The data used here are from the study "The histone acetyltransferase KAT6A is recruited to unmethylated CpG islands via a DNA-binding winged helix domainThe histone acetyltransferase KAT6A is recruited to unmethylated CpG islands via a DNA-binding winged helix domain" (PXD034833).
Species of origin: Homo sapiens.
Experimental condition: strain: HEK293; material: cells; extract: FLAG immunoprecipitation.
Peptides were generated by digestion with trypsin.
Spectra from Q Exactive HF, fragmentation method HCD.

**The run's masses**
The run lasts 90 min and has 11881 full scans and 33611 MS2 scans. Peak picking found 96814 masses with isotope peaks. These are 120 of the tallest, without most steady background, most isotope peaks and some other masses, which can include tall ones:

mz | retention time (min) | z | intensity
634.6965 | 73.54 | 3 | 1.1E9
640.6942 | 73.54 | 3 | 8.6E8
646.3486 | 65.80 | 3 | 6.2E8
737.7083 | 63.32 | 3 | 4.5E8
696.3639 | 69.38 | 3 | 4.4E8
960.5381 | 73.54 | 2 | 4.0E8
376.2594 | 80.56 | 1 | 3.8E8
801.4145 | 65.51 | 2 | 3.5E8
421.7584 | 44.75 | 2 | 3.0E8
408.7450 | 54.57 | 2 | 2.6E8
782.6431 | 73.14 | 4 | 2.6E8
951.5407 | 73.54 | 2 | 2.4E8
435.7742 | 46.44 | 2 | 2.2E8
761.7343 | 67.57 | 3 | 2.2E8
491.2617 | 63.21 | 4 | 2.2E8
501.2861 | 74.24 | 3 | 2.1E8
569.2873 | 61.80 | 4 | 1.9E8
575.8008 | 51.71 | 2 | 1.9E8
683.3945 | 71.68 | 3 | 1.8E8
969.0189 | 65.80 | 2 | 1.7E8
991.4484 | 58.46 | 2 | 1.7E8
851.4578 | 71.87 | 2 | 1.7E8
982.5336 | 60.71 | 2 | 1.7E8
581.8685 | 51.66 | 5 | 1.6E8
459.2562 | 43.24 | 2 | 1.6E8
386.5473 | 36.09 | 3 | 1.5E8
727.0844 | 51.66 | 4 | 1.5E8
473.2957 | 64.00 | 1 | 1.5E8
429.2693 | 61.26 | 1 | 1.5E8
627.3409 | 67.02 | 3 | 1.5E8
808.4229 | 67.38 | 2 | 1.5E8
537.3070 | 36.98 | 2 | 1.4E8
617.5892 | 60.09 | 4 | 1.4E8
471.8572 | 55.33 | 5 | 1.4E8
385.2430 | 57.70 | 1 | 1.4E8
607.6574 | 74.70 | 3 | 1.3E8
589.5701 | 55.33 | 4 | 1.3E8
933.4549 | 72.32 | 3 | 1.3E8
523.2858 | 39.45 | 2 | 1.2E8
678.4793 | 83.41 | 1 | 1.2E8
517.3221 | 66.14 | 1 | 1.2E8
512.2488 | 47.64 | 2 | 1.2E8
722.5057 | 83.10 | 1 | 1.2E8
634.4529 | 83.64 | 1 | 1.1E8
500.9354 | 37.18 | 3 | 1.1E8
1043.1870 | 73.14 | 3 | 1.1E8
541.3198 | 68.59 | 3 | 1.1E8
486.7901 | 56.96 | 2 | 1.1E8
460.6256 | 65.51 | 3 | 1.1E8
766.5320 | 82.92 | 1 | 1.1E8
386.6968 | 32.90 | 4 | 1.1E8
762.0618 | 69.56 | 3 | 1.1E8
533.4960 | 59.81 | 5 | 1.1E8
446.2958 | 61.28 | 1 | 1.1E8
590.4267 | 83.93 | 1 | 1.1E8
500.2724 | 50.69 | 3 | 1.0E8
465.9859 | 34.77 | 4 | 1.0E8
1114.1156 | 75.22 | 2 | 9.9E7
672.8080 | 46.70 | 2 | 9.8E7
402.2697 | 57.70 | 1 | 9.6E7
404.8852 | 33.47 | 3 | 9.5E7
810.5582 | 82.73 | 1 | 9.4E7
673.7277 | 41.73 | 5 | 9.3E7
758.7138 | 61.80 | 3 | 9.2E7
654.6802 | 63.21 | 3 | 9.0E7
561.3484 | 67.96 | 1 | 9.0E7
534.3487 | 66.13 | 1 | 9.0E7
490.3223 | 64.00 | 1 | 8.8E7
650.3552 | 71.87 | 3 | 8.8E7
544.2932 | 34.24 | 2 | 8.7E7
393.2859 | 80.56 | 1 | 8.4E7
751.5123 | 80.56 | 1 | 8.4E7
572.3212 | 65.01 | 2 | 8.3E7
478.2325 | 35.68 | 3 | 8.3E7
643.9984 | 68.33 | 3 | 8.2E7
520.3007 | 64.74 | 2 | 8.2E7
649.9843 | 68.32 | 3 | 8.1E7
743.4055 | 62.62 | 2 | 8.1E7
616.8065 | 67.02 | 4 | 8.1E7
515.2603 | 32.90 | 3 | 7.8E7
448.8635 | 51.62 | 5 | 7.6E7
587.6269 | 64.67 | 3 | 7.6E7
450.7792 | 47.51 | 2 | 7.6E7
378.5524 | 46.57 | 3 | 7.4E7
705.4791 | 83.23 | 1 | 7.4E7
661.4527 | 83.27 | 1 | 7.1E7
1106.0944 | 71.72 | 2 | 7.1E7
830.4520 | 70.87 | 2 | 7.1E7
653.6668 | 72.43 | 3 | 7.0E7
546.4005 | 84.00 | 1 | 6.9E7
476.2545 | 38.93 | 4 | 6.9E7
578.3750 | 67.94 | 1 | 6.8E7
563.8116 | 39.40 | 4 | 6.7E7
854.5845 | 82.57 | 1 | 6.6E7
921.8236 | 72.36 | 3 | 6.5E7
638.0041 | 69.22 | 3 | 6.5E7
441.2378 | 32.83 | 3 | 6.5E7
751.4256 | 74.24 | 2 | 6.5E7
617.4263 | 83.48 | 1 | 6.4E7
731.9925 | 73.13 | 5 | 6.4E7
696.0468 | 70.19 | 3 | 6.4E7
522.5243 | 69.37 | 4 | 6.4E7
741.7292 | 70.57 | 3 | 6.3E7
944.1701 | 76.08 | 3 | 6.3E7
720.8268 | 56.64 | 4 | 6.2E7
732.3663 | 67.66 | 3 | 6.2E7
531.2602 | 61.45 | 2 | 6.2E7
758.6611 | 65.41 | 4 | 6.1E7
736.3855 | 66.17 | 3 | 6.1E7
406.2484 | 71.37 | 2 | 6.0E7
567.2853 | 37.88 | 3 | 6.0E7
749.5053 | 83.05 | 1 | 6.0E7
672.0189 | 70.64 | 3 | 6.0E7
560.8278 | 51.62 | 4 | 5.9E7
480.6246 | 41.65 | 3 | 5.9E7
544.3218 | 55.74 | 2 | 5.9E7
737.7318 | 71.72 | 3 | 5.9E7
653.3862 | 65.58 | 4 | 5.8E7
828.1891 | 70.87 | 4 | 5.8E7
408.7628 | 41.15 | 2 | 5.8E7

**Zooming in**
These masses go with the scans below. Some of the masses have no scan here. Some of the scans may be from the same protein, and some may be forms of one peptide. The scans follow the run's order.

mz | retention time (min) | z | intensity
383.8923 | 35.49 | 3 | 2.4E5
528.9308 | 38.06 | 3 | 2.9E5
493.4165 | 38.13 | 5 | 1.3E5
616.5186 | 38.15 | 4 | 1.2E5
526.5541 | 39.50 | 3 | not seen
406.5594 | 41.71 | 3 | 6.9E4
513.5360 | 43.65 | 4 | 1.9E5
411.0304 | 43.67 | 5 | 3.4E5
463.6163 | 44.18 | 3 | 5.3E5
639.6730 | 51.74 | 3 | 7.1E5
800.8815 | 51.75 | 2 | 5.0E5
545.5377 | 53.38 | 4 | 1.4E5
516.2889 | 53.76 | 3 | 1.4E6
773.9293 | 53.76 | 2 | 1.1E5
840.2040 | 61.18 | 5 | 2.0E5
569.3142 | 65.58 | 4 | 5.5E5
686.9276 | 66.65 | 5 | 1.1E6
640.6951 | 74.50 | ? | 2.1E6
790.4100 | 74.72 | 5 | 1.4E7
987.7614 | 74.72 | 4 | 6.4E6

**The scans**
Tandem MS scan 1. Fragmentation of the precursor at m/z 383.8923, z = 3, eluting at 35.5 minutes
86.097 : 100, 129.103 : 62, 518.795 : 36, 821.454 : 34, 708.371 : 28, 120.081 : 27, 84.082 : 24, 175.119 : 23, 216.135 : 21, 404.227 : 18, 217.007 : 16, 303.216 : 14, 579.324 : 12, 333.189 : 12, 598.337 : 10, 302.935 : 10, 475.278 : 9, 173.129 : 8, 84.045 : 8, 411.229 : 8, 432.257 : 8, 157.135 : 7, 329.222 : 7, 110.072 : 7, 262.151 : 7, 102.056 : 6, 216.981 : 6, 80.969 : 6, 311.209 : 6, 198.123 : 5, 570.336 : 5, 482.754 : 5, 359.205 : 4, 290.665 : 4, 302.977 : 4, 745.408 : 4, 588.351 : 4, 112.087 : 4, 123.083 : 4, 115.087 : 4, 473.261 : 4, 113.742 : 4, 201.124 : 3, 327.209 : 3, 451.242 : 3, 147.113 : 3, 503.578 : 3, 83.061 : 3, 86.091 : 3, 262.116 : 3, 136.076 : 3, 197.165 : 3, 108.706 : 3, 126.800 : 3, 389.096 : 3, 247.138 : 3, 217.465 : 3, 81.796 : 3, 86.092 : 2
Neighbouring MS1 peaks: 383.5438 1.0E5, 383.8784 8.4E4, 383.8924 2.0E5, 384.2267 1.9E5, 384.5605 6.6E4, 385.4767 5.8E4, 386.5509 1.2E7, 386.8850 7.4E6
Leading candidate: LSKIEFEKR
Confidence: 99%
From: Girdin (CCDC88A, Q3V6T2)
Identified fragments: 84.045: Imm-E-H2O; 84.082: Imm-K-NH3; 86.097: Imm-L/I; 102.056: Imm-E; 112.087: Imm-R-NH3; 120.081: Imm-F; 173.129: a_2; 175.119: y_1; 198.123: internal SK-H2O; 201.124: b_2; 216.135: internal SK; 303.216: y_2; 311.209: b_3-H2O; 329.222: b_3; 411.229: y_6++; 432.257: y_3; 475.278: y_7++; 518.795: y_8++; 579.324: y_4; 708.371: y_5; 821.454: y_6

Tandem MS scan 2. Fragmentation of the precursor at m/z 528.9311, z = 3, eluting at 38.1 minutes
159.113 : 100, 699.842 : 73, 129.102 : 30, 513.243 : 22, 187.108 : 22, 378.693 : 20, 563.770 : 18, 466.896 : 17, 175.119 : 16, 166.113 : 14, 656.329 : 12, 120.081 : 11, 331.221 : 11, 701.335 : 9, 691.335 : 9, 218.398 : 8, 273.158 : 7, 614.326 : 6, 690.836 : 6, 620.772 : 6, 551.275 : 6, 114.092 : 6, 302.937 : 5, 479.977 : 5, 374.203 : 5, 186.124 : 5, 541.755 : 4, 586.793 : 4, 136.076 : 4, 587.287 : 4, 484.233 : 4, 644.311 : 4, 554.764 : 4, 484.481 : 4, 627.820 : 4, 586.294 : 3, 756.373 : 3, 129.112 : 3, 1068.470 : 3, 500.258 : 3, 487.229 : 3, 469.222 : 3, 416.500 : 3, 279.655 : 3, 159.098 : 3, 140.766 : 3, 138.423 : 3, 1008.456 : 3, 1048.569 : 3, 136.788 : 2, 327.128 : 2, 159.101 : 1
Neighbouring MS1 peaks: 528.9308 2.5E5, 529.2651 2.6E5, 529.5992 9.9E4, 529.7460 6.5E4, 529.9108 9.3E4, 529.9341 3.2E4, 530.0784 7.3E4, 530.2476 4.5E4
Leading candidate: SVSGKTPGDFYDRR
Confidence: 99%
From: Girdin (CCDC88A, Q3V6T2)
Identified fragments: 120.081: Imm-F; 129.112: Imm-R; 136.076: Imm-Y; 159.113: a_2; 166.113: y_2++; 175.119: y_1; 186.124: internal GK; 187.108: b_2; 273.158: internal SGK; 331.221: y_2; 374.203: internal SGKT; 378.693: y_5++; 466.896: y_12+++; 513.243: y_8++; 554.764: y_9-H2O++; 563.770: y_9++; 627.820: y_10++; 656.329: y_11++; 690.836: y_12-H2O++; 691.335: y_12-NH3++; 699.842: y_12++; 756.373: y_5; 1008.456: y_8-NH3

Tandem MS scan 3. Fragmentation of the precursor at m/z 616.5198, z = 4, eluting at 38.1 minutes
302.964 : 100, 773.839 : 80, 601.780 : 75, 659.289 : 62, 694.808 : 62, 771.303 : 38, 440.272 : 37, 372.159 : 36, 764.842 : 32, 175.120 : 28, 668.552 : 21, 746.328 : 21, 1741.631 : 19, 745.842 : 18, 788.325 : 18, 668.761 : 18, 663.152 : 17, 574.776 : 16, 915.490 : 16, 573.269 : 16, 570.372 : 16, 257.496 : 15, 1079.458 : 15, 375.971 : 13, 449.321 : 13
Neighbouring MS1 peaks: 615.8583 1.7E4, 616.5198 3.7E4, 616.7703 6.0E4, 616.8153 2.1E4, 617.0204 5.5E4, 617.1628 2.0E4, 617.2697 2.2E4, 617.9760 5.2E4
Leading candidate: EDDRSWQGTADGGMMDRDHKR
Confidence: 90%
From: Scaffold attachment factor B1 (SAFB, Q15424)
Identified fragments: 175.120: y_1; 440.272: y_3; 573.269: y_9++; 601.780: y_10++; 659.289: y_11++; 694.808: y_12++; 764.842: y_14-H2O++; 771.303: b_6-H2O; 773.839: y_14++

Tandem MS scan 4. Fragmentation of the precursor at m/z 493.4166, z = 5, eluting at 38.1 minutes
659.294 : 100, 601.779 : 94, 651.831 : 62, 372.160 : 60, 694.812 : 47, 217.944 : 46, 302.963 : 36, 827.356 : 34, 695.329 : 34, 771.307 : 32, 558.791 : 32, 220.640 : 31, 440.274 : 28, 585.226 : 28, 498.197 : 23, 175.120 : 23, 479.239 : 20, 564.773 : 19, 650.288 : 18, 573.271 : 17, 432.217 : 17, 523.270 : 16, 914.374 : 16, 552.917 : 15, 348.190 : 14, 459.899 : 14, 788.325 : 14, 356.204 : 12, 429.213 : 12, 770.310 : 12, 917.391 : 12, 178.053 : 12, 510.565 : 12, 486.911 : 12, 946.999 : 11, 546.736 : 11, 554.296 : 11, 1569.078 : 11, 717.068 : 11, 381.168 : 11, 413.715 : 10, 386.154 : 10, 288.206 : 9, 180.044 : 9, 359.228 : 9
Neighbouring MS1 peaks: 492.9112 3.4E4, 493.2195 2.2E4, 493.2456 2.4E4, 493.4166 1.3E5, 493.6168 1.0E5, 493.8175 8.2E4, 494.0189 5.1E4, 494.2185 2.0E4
The same neutral mass as scan 3, in a different charge state and at about the same time. Recurring here: that scan's y_1, y_3, y_9++, y_10++, y_11++ and y_12++.
Leading candidate: EDDRSWQGTADGGMMDRDHKR
Confidence: 99%
From: Scaffold attachment factor B1 (SAFB, Q15424)
Identified fragments: 175.120: y_1; 220.640: y_3++; 356.204: y_5++; 386.154: b_6-H2O++; 413.715: y_6++; 440.274: y_3; 479.239: y_7++; 498.197: b_4-H2O; 573.271: y_9++; 585.226: b_5-H2O; 601.779: y_10++; 650.288: y_11-H2O++; 659.294: y_11++; 694.812: y_12++; 771.307: b_6-H2O

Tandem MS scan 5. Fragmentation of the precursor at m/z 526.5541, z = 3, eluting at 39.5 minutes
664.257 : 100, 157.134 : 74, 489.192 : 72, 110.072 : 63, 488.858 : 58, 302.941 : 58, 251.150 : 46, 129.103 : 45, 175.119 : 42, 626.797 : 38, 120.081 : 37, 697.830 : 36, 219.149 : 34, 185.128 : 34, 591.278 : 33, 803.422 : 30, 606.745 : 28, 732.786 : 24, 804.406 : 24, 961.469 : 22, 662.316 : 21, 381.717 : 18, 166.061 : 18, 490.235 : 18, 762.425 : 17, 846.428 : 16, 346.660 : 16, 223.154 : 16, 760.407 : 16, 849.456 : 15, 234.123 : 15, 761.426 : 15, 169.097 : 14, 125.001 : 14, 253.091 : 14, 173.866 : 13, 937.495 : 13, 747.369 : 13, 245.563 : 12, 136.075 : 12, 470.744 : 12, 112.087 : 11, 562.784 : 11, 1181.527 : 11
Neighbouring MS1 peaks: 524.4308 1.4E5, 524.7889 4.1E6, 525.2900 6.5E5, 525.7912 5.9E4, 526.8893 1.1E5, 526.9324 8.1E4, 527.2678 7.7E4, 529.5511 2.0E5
Leading candidate: LHDMEMERDMDR
Confidence: 90%
From: Girdin (CCDC88A, Q3V6T2)
Identified fragments: 110.072: Imm-H; 112.087: Imm-R-NH3; 175.119: y_1; 223.154: a_2; 251.150: b_2; 346.660: y_5++; 488.858: y_11+++; 489.192: y_11+++ isotope; 606.745: y_9++; 664.257: y_10++; 732.786: y_11++

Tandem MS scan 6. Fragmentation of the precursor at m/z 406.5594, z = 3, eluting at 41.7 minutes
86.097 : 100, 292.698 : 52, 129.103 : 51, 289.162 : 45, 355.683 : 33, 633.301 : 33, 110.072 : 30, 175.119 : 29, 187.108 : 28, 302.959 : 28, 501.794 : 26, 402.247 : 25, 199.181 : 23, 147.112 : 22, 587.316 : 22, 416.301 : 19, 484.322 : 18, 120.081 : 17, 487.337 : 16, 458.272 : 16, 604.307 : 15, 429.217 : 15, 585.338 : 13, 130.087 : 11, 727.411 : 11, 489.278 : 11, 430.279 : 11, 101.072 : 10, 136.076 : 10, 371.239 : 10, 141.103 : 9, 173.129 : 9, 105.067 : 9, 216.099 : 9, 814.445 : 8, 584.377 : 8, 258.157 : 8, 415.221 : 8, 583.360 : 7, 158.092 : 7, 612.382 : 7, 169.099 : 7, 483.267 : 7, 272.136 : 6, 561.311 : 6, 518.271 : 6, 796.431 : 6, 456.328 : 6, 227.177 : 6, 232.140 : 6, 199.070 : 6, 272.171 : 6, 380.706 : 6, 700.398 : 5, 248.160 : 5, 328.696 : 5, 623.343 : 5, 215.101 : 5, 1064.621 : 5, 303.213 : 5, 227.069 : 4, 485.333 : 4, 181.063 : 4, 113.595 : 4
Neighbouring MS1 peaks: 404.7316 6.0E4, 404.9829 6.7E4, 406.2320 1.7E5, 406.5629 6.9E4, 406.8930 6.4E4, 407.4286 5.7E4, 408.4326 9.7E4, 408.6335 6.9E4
Leading candidate: RTSIHDFLTK
Confidence: 99%
From: Girdin (CCDC88A, Q3V6T2)
Identified fragments: 86.097: Imm-L/I; 110.072: Imm-H; 120.081: Imm-F; 129.103: y_1-H2O; 130.087: y_1-NH3; 147.112: y_1; 248.160: y_2; 258.157: b_2; 289.162: b_5-H2O++; 355.683: b_6++; 380.706: y_6++; 429.217: b_7++; 430.279: a_4; 458.272: b_4; 623.343: y_5

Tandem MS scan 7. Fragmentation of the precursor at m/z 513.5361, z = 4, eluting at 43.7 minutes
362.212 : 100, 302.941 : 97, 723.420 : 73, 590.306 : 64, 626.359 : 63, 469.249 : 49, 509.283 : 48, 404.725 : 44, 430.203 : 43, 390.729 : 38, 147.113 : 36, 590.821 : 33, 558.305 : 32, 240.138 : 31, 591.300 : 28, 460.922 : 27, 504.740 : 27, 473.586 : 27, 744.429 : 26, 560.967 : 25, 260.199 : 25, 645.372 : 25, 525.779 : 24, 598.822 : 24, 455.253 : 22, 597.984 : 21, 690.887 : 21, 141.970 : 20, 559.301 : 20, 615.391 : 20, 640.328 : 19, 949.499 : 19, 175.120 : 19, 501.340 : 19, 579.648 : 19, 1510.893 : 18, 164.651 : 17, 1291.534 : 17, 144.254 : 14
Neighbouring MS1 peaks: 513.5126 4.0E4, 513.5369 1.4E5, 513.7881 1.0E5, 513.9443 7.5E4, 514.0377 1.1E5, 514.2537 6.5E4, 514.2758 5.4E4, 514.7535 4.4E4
Leading candidate: ARSDKLHELEKENLQLK
Confidence: 99%
From: Girdin (CCDC88A, Q3V6T2)
Identified fragments: 147.113: y_1; 260.199: y_2; 404.725: b_7++; 430.203: b_4; 460.922: y_11+++; 469.249: b_8++; 501.340: y_4; 509.283: precursor-NH3++++; 525.779: b_9++; 558.305: b_5; 579.648: y_14+++; 590.306: b_10++; 597.984: b_15+++; 615.391: y_5; 690.887: y_11++; 744.429: y_6

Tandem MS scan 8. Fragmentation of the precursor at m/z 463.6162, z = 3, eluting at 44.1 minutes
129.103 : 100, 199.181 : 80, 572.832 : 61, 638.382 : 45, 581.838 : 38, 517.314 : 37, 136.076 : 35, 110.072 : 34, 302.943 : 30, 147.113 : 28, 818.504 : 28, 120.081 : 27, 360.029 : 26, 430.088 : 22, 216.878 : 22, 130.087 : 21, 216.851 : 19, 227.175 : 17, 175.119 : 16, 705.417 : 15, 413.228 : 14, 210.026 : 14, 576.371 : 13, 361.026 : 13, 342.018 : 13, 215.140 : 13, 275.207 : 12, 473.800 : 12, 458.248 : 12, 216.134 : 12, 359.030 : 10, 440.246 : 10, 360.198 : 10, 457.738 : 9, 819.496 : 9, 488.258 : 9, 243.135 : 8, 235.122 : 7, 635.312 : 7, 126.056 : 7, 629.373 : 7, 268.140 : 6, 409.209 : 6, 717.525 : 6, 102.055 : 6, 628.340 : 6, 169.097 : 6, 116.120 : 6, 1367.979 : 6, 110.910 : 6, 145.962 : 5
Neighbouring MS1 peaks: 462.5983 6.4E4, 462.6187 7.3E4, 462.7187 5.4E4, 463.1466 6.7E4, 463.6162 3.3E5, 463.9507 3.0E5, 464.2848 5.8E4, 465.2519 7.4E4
Leading candidate: LLESKLESTLKK
Confidence: 99%
From: Girdin (CCDC88A, Q3V6T2)
Identified fragments: 102.055: Imm-E; 129.103: y_1-H2O; 130.087: y_1-NH3; 147.113: y_1; 199.181: a_2; 215.140: internal TL; 216.134: internal SK; 227.175: b_2; 243.135: internal LE; 275.207: y_2; 473.800: y_8++; 517.314: y_9++; 572.832: y_10-H2O++; 576.371: y_5; 581.838: y_10++; 629.373: y_11-H2O++; 638.382: y_11++; 705.417: y_6; 818.504: y_7

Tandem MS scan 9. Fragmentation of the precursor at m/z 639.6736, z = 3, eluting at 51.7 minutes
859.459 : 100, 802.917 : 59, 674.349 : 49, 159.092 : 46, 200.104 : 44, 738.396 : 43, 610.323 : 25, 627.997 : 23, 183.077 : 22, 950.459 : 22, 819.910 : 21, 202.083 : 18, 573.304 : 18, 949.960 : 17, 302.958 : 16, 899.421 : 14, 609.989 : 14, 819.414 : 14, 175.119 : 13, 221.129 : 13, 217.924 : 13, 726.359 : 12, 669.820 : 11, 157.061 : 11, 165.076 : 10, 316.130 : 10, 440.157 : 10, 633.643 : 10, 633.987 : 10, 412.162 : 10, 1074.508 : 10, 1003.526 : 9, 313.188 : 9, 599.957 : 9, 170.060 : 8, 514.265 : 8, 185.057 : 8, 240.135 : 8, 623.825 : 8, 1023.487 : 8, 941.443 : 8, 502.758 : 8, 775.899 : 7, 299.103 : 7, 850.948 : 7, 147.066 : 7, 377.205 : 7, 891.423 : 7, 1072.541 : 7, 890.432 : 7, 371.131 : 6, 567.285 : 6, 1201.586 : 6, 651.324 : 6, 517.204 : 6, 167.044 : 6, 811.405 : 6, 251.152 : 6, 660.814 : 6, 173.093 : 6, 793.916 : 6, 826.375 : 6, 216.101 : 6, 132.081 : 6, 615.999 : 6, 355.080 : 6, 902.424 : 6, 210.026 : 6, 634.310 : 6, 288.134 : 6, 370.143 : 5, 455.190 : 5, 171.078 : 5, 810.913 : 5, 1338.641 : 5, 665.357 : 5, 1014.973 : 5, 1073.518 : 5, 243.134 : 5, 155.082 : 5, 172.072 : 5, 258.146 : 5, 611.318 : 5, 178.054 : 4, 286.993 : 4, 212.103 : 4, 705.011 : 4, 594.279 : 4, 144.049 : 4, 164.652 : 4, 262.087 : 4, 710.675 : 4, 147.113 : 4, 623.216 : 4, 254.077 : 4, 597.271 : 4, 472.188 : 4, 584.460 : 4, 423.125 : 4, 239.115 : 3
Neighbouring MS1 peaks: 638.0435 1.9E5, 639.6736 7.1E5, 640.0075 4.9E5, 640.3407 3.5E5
Leading candidate: AQLEKTIETLRENSER
Confidence: 99%
From: Girdin (CCDC88A, Q3V6T2)
Identified fragments: 175.119: y_1; 183.077: b_2-NH3; 200.104: b_2; 313.188: b_3; 502.758: y_8++; 567.285: y_9++; 615.999: y_15+++; 623.825: y_10++; 674.349: y_11++; 738.396: y_12++; 793.916: y_13-H2O++; 802.917: y_13++; 850.948: y_14-NH3++; 859.459: y_14++

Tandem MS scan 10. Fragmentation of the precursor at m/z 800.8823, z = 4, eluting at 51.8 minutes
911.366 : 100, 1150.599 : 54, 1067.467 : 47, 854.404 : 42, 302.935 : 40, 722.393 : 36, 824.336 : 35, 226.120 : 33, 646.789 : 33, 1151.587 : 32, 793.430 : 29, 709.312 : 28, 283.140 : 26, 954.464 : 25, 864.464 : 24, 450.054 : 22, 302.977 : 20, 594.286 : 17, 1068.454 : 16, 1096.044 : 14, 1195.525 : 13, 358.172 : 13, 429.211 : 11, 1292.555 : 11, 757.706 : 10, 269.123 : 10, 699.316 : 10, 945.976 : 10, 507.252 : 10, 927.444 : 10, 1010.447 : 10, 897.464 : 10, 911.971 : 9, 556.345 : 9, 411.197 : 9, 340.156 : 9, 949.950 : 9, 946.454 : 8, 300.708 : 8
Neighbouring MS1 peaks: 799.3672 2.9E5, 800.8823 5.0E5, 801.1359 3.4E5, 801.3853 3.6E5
Leading candidate: SKQLVNNKDTTSFEDISPQGVSDDSSTGSR isolated at M+1
Confidence: 90%
From: Girdin (CCDC88A, Q3V6T2)
Identified fragments: 226.120: internal PQ; 283.140: internal PQG; 358.172: internal NKD; 507.252: y_5; 556.345: b_5; 594.286: y_6; 646.789: y_13++; 709.312: y_7; 824.336: y_8; 854.404: b_15++; 911.366: y_9; 927.444: b_26+++; 945.976: b_17-NH3++; 954.464: b_17++; 1010.447: y_10; 1067.467: y_11; 1195.525: y_12; 1292.555: y_13

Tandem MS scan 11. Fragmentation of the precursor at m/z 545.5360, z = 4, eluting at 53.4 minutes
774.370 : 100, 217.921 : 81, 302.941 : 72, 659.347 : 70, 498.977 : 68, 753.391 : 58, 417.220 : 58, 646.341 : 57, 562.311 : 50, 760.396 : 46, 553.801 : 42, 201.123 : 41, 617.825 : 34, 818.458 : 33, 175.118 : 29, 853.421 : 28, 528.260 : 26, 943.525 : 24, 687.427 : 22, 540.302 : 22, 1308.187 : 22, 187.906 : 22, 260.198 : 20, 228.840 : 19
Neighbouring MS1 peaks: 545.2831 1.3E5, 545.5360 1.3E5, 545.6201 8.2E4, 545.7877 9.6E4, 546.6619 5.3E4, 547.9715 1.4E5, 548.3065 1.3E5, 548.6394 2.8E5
Leading candidate: KTERLEVSYQGLDIENQR isolated at M+1
Confidence: 90%
From: Girdin (CCDC88A, Q3V6T2)
Identified fragments: 175.118: y_1; 417.220: y_3; 528.260: y_4-H2O; 553.801: b_9++; 617.825: b_10++; 646.341: b_11++; 659.347: y_5; 760.396: b_13++; 774.370: y_6; 943.525: b_8

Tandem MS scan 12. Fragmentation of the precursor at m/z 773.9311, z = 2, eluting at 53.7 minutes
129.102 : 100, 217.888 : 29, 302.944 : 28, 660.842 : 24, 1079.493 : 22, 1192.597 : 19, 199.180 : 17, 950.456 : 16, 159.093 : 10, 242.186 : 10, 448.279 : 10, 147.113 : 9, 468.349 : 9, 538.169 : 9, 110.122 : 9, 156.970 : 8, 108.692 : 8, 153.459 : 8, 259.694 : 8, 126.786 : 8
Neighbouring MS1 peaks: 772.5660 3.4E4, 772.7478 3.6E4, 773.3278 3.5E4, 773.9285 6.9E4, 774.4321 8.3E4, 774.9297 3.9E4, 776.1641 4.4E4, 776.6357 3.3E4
Leading candidate: LLKLEMENQSLTK
Confidence: 99%
From: Girdin (CCDC88A, Q3V6T2)
Identified fragments: 129.102: y_1-H2O; 147.113: y_1; 199.180: a_2; 448.279: y_4; 468.349: b_4; 660.842: y_11++; 950.456: y_8; 1079.493: y_9; 1192.597: y_10

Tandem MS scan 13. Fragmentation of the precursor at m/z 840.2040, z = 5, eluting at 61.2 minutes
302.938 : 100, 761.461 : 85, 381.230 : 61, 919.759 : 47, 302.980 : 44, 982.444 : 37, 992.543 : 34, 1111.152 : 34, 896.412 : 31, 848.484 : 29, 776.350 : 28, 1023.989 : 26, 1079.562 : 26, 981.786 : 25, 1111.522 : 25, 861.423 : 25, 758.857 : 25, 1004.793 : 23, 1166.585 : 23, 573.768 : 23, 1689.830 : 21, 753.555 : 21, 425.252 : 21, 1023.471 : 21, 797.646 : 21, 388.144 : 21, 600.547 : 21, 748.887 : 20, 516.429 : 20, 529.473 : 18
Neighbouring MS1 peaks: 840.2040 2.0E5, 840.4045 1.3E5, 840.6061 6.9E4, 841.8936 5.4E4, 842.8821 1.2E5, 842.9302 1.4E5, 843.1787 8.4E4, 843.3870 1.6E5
Leading candidate: AGAVNNQSRPQSHSSGEFSLLHDHEAWSSSGSSPIQYLK isolated at M+1
Confidence: 55%
From: Girdin (CCDC88A, Q3V6T2), if the peptide is right
Identified fragments: 381.230: y_6++; 761.461: y_6; 848.484: y_7; 919.759: b_26+++; 981.786: b_27+++; 992.543: y_9; 1079.562: y_10; 1166.585: y_11

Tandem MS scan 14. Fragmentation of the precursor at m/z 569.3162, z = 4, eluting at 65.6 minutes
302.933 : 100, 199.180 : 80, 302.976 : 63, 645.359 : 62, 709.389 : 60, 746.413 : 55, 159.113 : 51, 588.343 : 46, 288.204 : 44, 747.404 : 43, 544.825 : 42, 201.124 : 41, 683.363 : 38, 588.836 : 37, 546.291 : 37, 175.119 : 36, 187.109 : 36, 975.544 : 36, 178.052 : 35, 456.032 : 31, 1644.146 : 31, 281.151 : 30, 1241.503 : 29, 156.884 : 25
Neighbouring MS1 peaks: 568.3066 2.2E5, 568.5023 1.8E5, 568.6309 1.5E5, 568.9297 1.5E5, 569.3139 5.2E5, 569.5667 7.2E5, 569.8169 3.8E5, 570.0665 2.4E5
Leading candidate: LLKLEMENQSLTKTVEELR
Confidence: 99%
From: Girdin (CCDC88A, Q3V6T2)
Identified fragments: 175.119: y_1; 199.180: a_2; 201.124: internal SL; 288.204: y_2; 544.825: y_9++; 546.291: y_4; 588.343: y_10++; 645.359: y_5; 683.363: y_17+++; 709.389: y_12++; 746.413: y_6; 975.544: y_8

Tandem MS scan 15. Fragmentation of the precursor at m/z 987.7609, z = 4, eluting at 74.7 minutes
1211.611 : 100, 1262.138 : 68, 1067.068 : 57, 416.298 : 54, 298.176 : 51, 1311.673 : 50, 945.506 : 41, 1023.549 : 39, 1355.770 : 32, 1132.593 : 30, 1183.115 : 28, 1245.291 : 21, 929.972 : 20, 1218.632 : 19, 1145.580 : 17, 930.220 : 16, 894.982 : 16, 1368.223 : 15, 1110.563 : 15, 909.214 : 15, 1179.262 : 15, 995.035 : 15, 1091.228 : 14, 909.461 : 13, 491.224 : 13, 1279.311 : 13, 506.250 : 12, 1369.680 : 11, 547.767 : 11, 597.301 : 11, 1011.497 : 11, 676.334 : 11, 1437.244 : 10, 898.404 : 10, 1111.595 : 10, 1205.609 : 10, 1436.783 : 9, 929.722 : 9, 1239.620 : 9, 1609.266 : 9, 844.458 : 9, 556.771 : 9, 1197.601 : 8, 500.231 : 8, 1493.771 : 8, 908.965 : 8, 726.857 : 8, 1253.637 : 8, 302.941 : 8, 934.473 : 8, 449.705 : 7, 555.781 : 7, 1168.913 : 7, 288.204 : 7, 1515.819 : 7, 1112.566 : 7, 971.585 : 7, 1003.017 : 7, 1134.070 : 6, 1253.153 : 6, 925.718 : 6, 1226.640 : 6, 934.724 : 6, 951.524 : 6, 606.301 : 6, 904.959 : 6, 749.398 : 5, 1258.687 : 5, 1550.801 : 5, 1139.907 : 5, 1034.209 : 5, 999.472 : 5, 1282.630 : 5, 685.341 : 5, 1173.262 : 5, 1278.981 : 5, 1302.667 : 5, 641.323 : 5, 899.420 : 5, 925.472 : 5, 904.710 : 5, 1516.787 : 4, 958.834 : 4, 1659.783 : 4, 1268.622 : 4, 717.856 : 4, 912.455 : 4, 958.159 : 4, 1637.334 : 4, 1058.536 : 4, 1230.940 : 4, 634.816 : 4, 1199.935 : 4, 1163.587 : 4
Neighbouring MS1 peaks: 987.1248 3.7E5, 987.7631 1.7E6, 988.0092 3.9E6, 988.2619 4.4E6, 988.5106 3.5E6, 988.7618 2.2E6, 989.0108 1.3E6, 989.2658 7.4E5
Leading candidate: LTTPTYGDLNHLVSATMSGVTTC[Carbamidomethyl]LRFPGQLNADLRK
Confidence: 99%
From: Tubulin beta chain (TUBB, P07437) (or a close relative)
Identified fragments: 298.176: b_3-H2O; 416.298: y_3; 844.458: y_14++; 894.982: y_15++; 908.965: y_33++++; 909.214: y_33++++ isotope; 909.461: y_33++++ 2nd isotope; 945.506: y_16++; 958.159: y_26+++; 995.035: y_17++; 1023.549: y_18++; 1067.068: y_19++; 1091.228: y_30+++; 1132.593: y_20++; 1139.907: b_32+++; 1145.580: y_31+++; 1179.262: y_32+++; 1183.115: y_21++; 1211.611: y_33+++; 1218.632: y_22++; 1245.291: y_34+++; 1253.153: y_23-H2O++; 1253.637: y_23-NH3++; 1258.687: y_11; 1262.138: y_23++; 1278.981: y_35+++; 1279.311: y_35+++ isotope; 1302.667: y_24-H2O++; 1311.673: y_24++; 1368.223: y_25++; 1493.771: y_27++

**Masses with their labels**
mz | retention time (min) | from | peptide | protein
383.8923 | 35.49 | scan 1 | LSKIEFEKR | CCDC88A
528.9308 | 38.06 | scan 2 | SVSGKTPGDFYDRR | CCDC88A
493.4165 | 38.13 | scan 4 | EDDRSWQGTADGGMMDRDHKR | SAFB
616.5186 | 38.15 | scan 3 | EDDRSWQGTADGGMMDRDHKR | SAFB
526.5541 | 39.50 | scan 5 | LHDMEMERDMDR | CCDC88A
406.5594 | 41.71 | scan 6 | RTSIHDFLTK | CCDC88A
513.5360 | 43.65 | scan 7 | ARSDKLHELEKENLQLK | CCDC88A
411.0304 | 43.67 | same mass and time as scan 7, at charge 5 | ARSDKLHELEKENLQLK | CCDC88A
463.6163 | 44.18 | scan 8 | LLESKLESTLKK | CCDC88A
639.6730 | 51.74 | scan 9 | AQLEKTIETLRENSER | CCDC88A
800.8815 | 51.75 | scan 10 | SKQLVNNKDTTSFEDISPQGVSDDSSTGSR isolated at M+1 | CCDC88A
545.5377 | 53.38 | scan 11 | KTERLEVSYQGLDIENQR isolated at M+1 | CCDC88A
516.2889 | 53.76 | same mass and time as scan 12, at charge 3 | LLKLEMENQSLTK | CCDC88A
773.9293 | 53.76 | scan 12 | LLKLEMENQSLTK | CCDC88A
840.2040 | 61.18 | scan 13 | AGAVNNQSRPQSHSSGEFSLLHDHEAWSSSGSSPIQYLK isolated at M+1 (uncertain) | CCDC88A, if the peptide is right
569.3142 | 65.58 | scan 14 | LLKLEMENQSLTKTVEELR | CCDC88A
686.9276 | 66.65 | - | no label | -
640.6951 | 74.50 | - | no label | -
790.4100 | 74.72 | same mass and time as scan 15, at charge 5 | LTTPTYGDLNHLVSATMSGVTTC[Carbamidomethyl]LRFPGQLNADLRK | TUBB (or a close relative)
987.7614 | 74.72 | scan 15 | LTTPTYGDLNHLVSATMSGVTTC[Carbamidomethyl]LRFPGQLNADLRK | TUBB (or a close relative)

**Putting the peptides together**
- Scans 1, 2, 5, 6, 7, 8, 9, 10, 11, 12 and 14: 11 peptides of Girdin (CCDC88A, Q3V6T2). These scans cover residues 372-388, 391-402, 462-480, 536-551, 603-611, 750-767, 956-967, 1550-1579, 1734-1747 and 1818-1827 of its 1871 residues. Scan 13 may belong here too.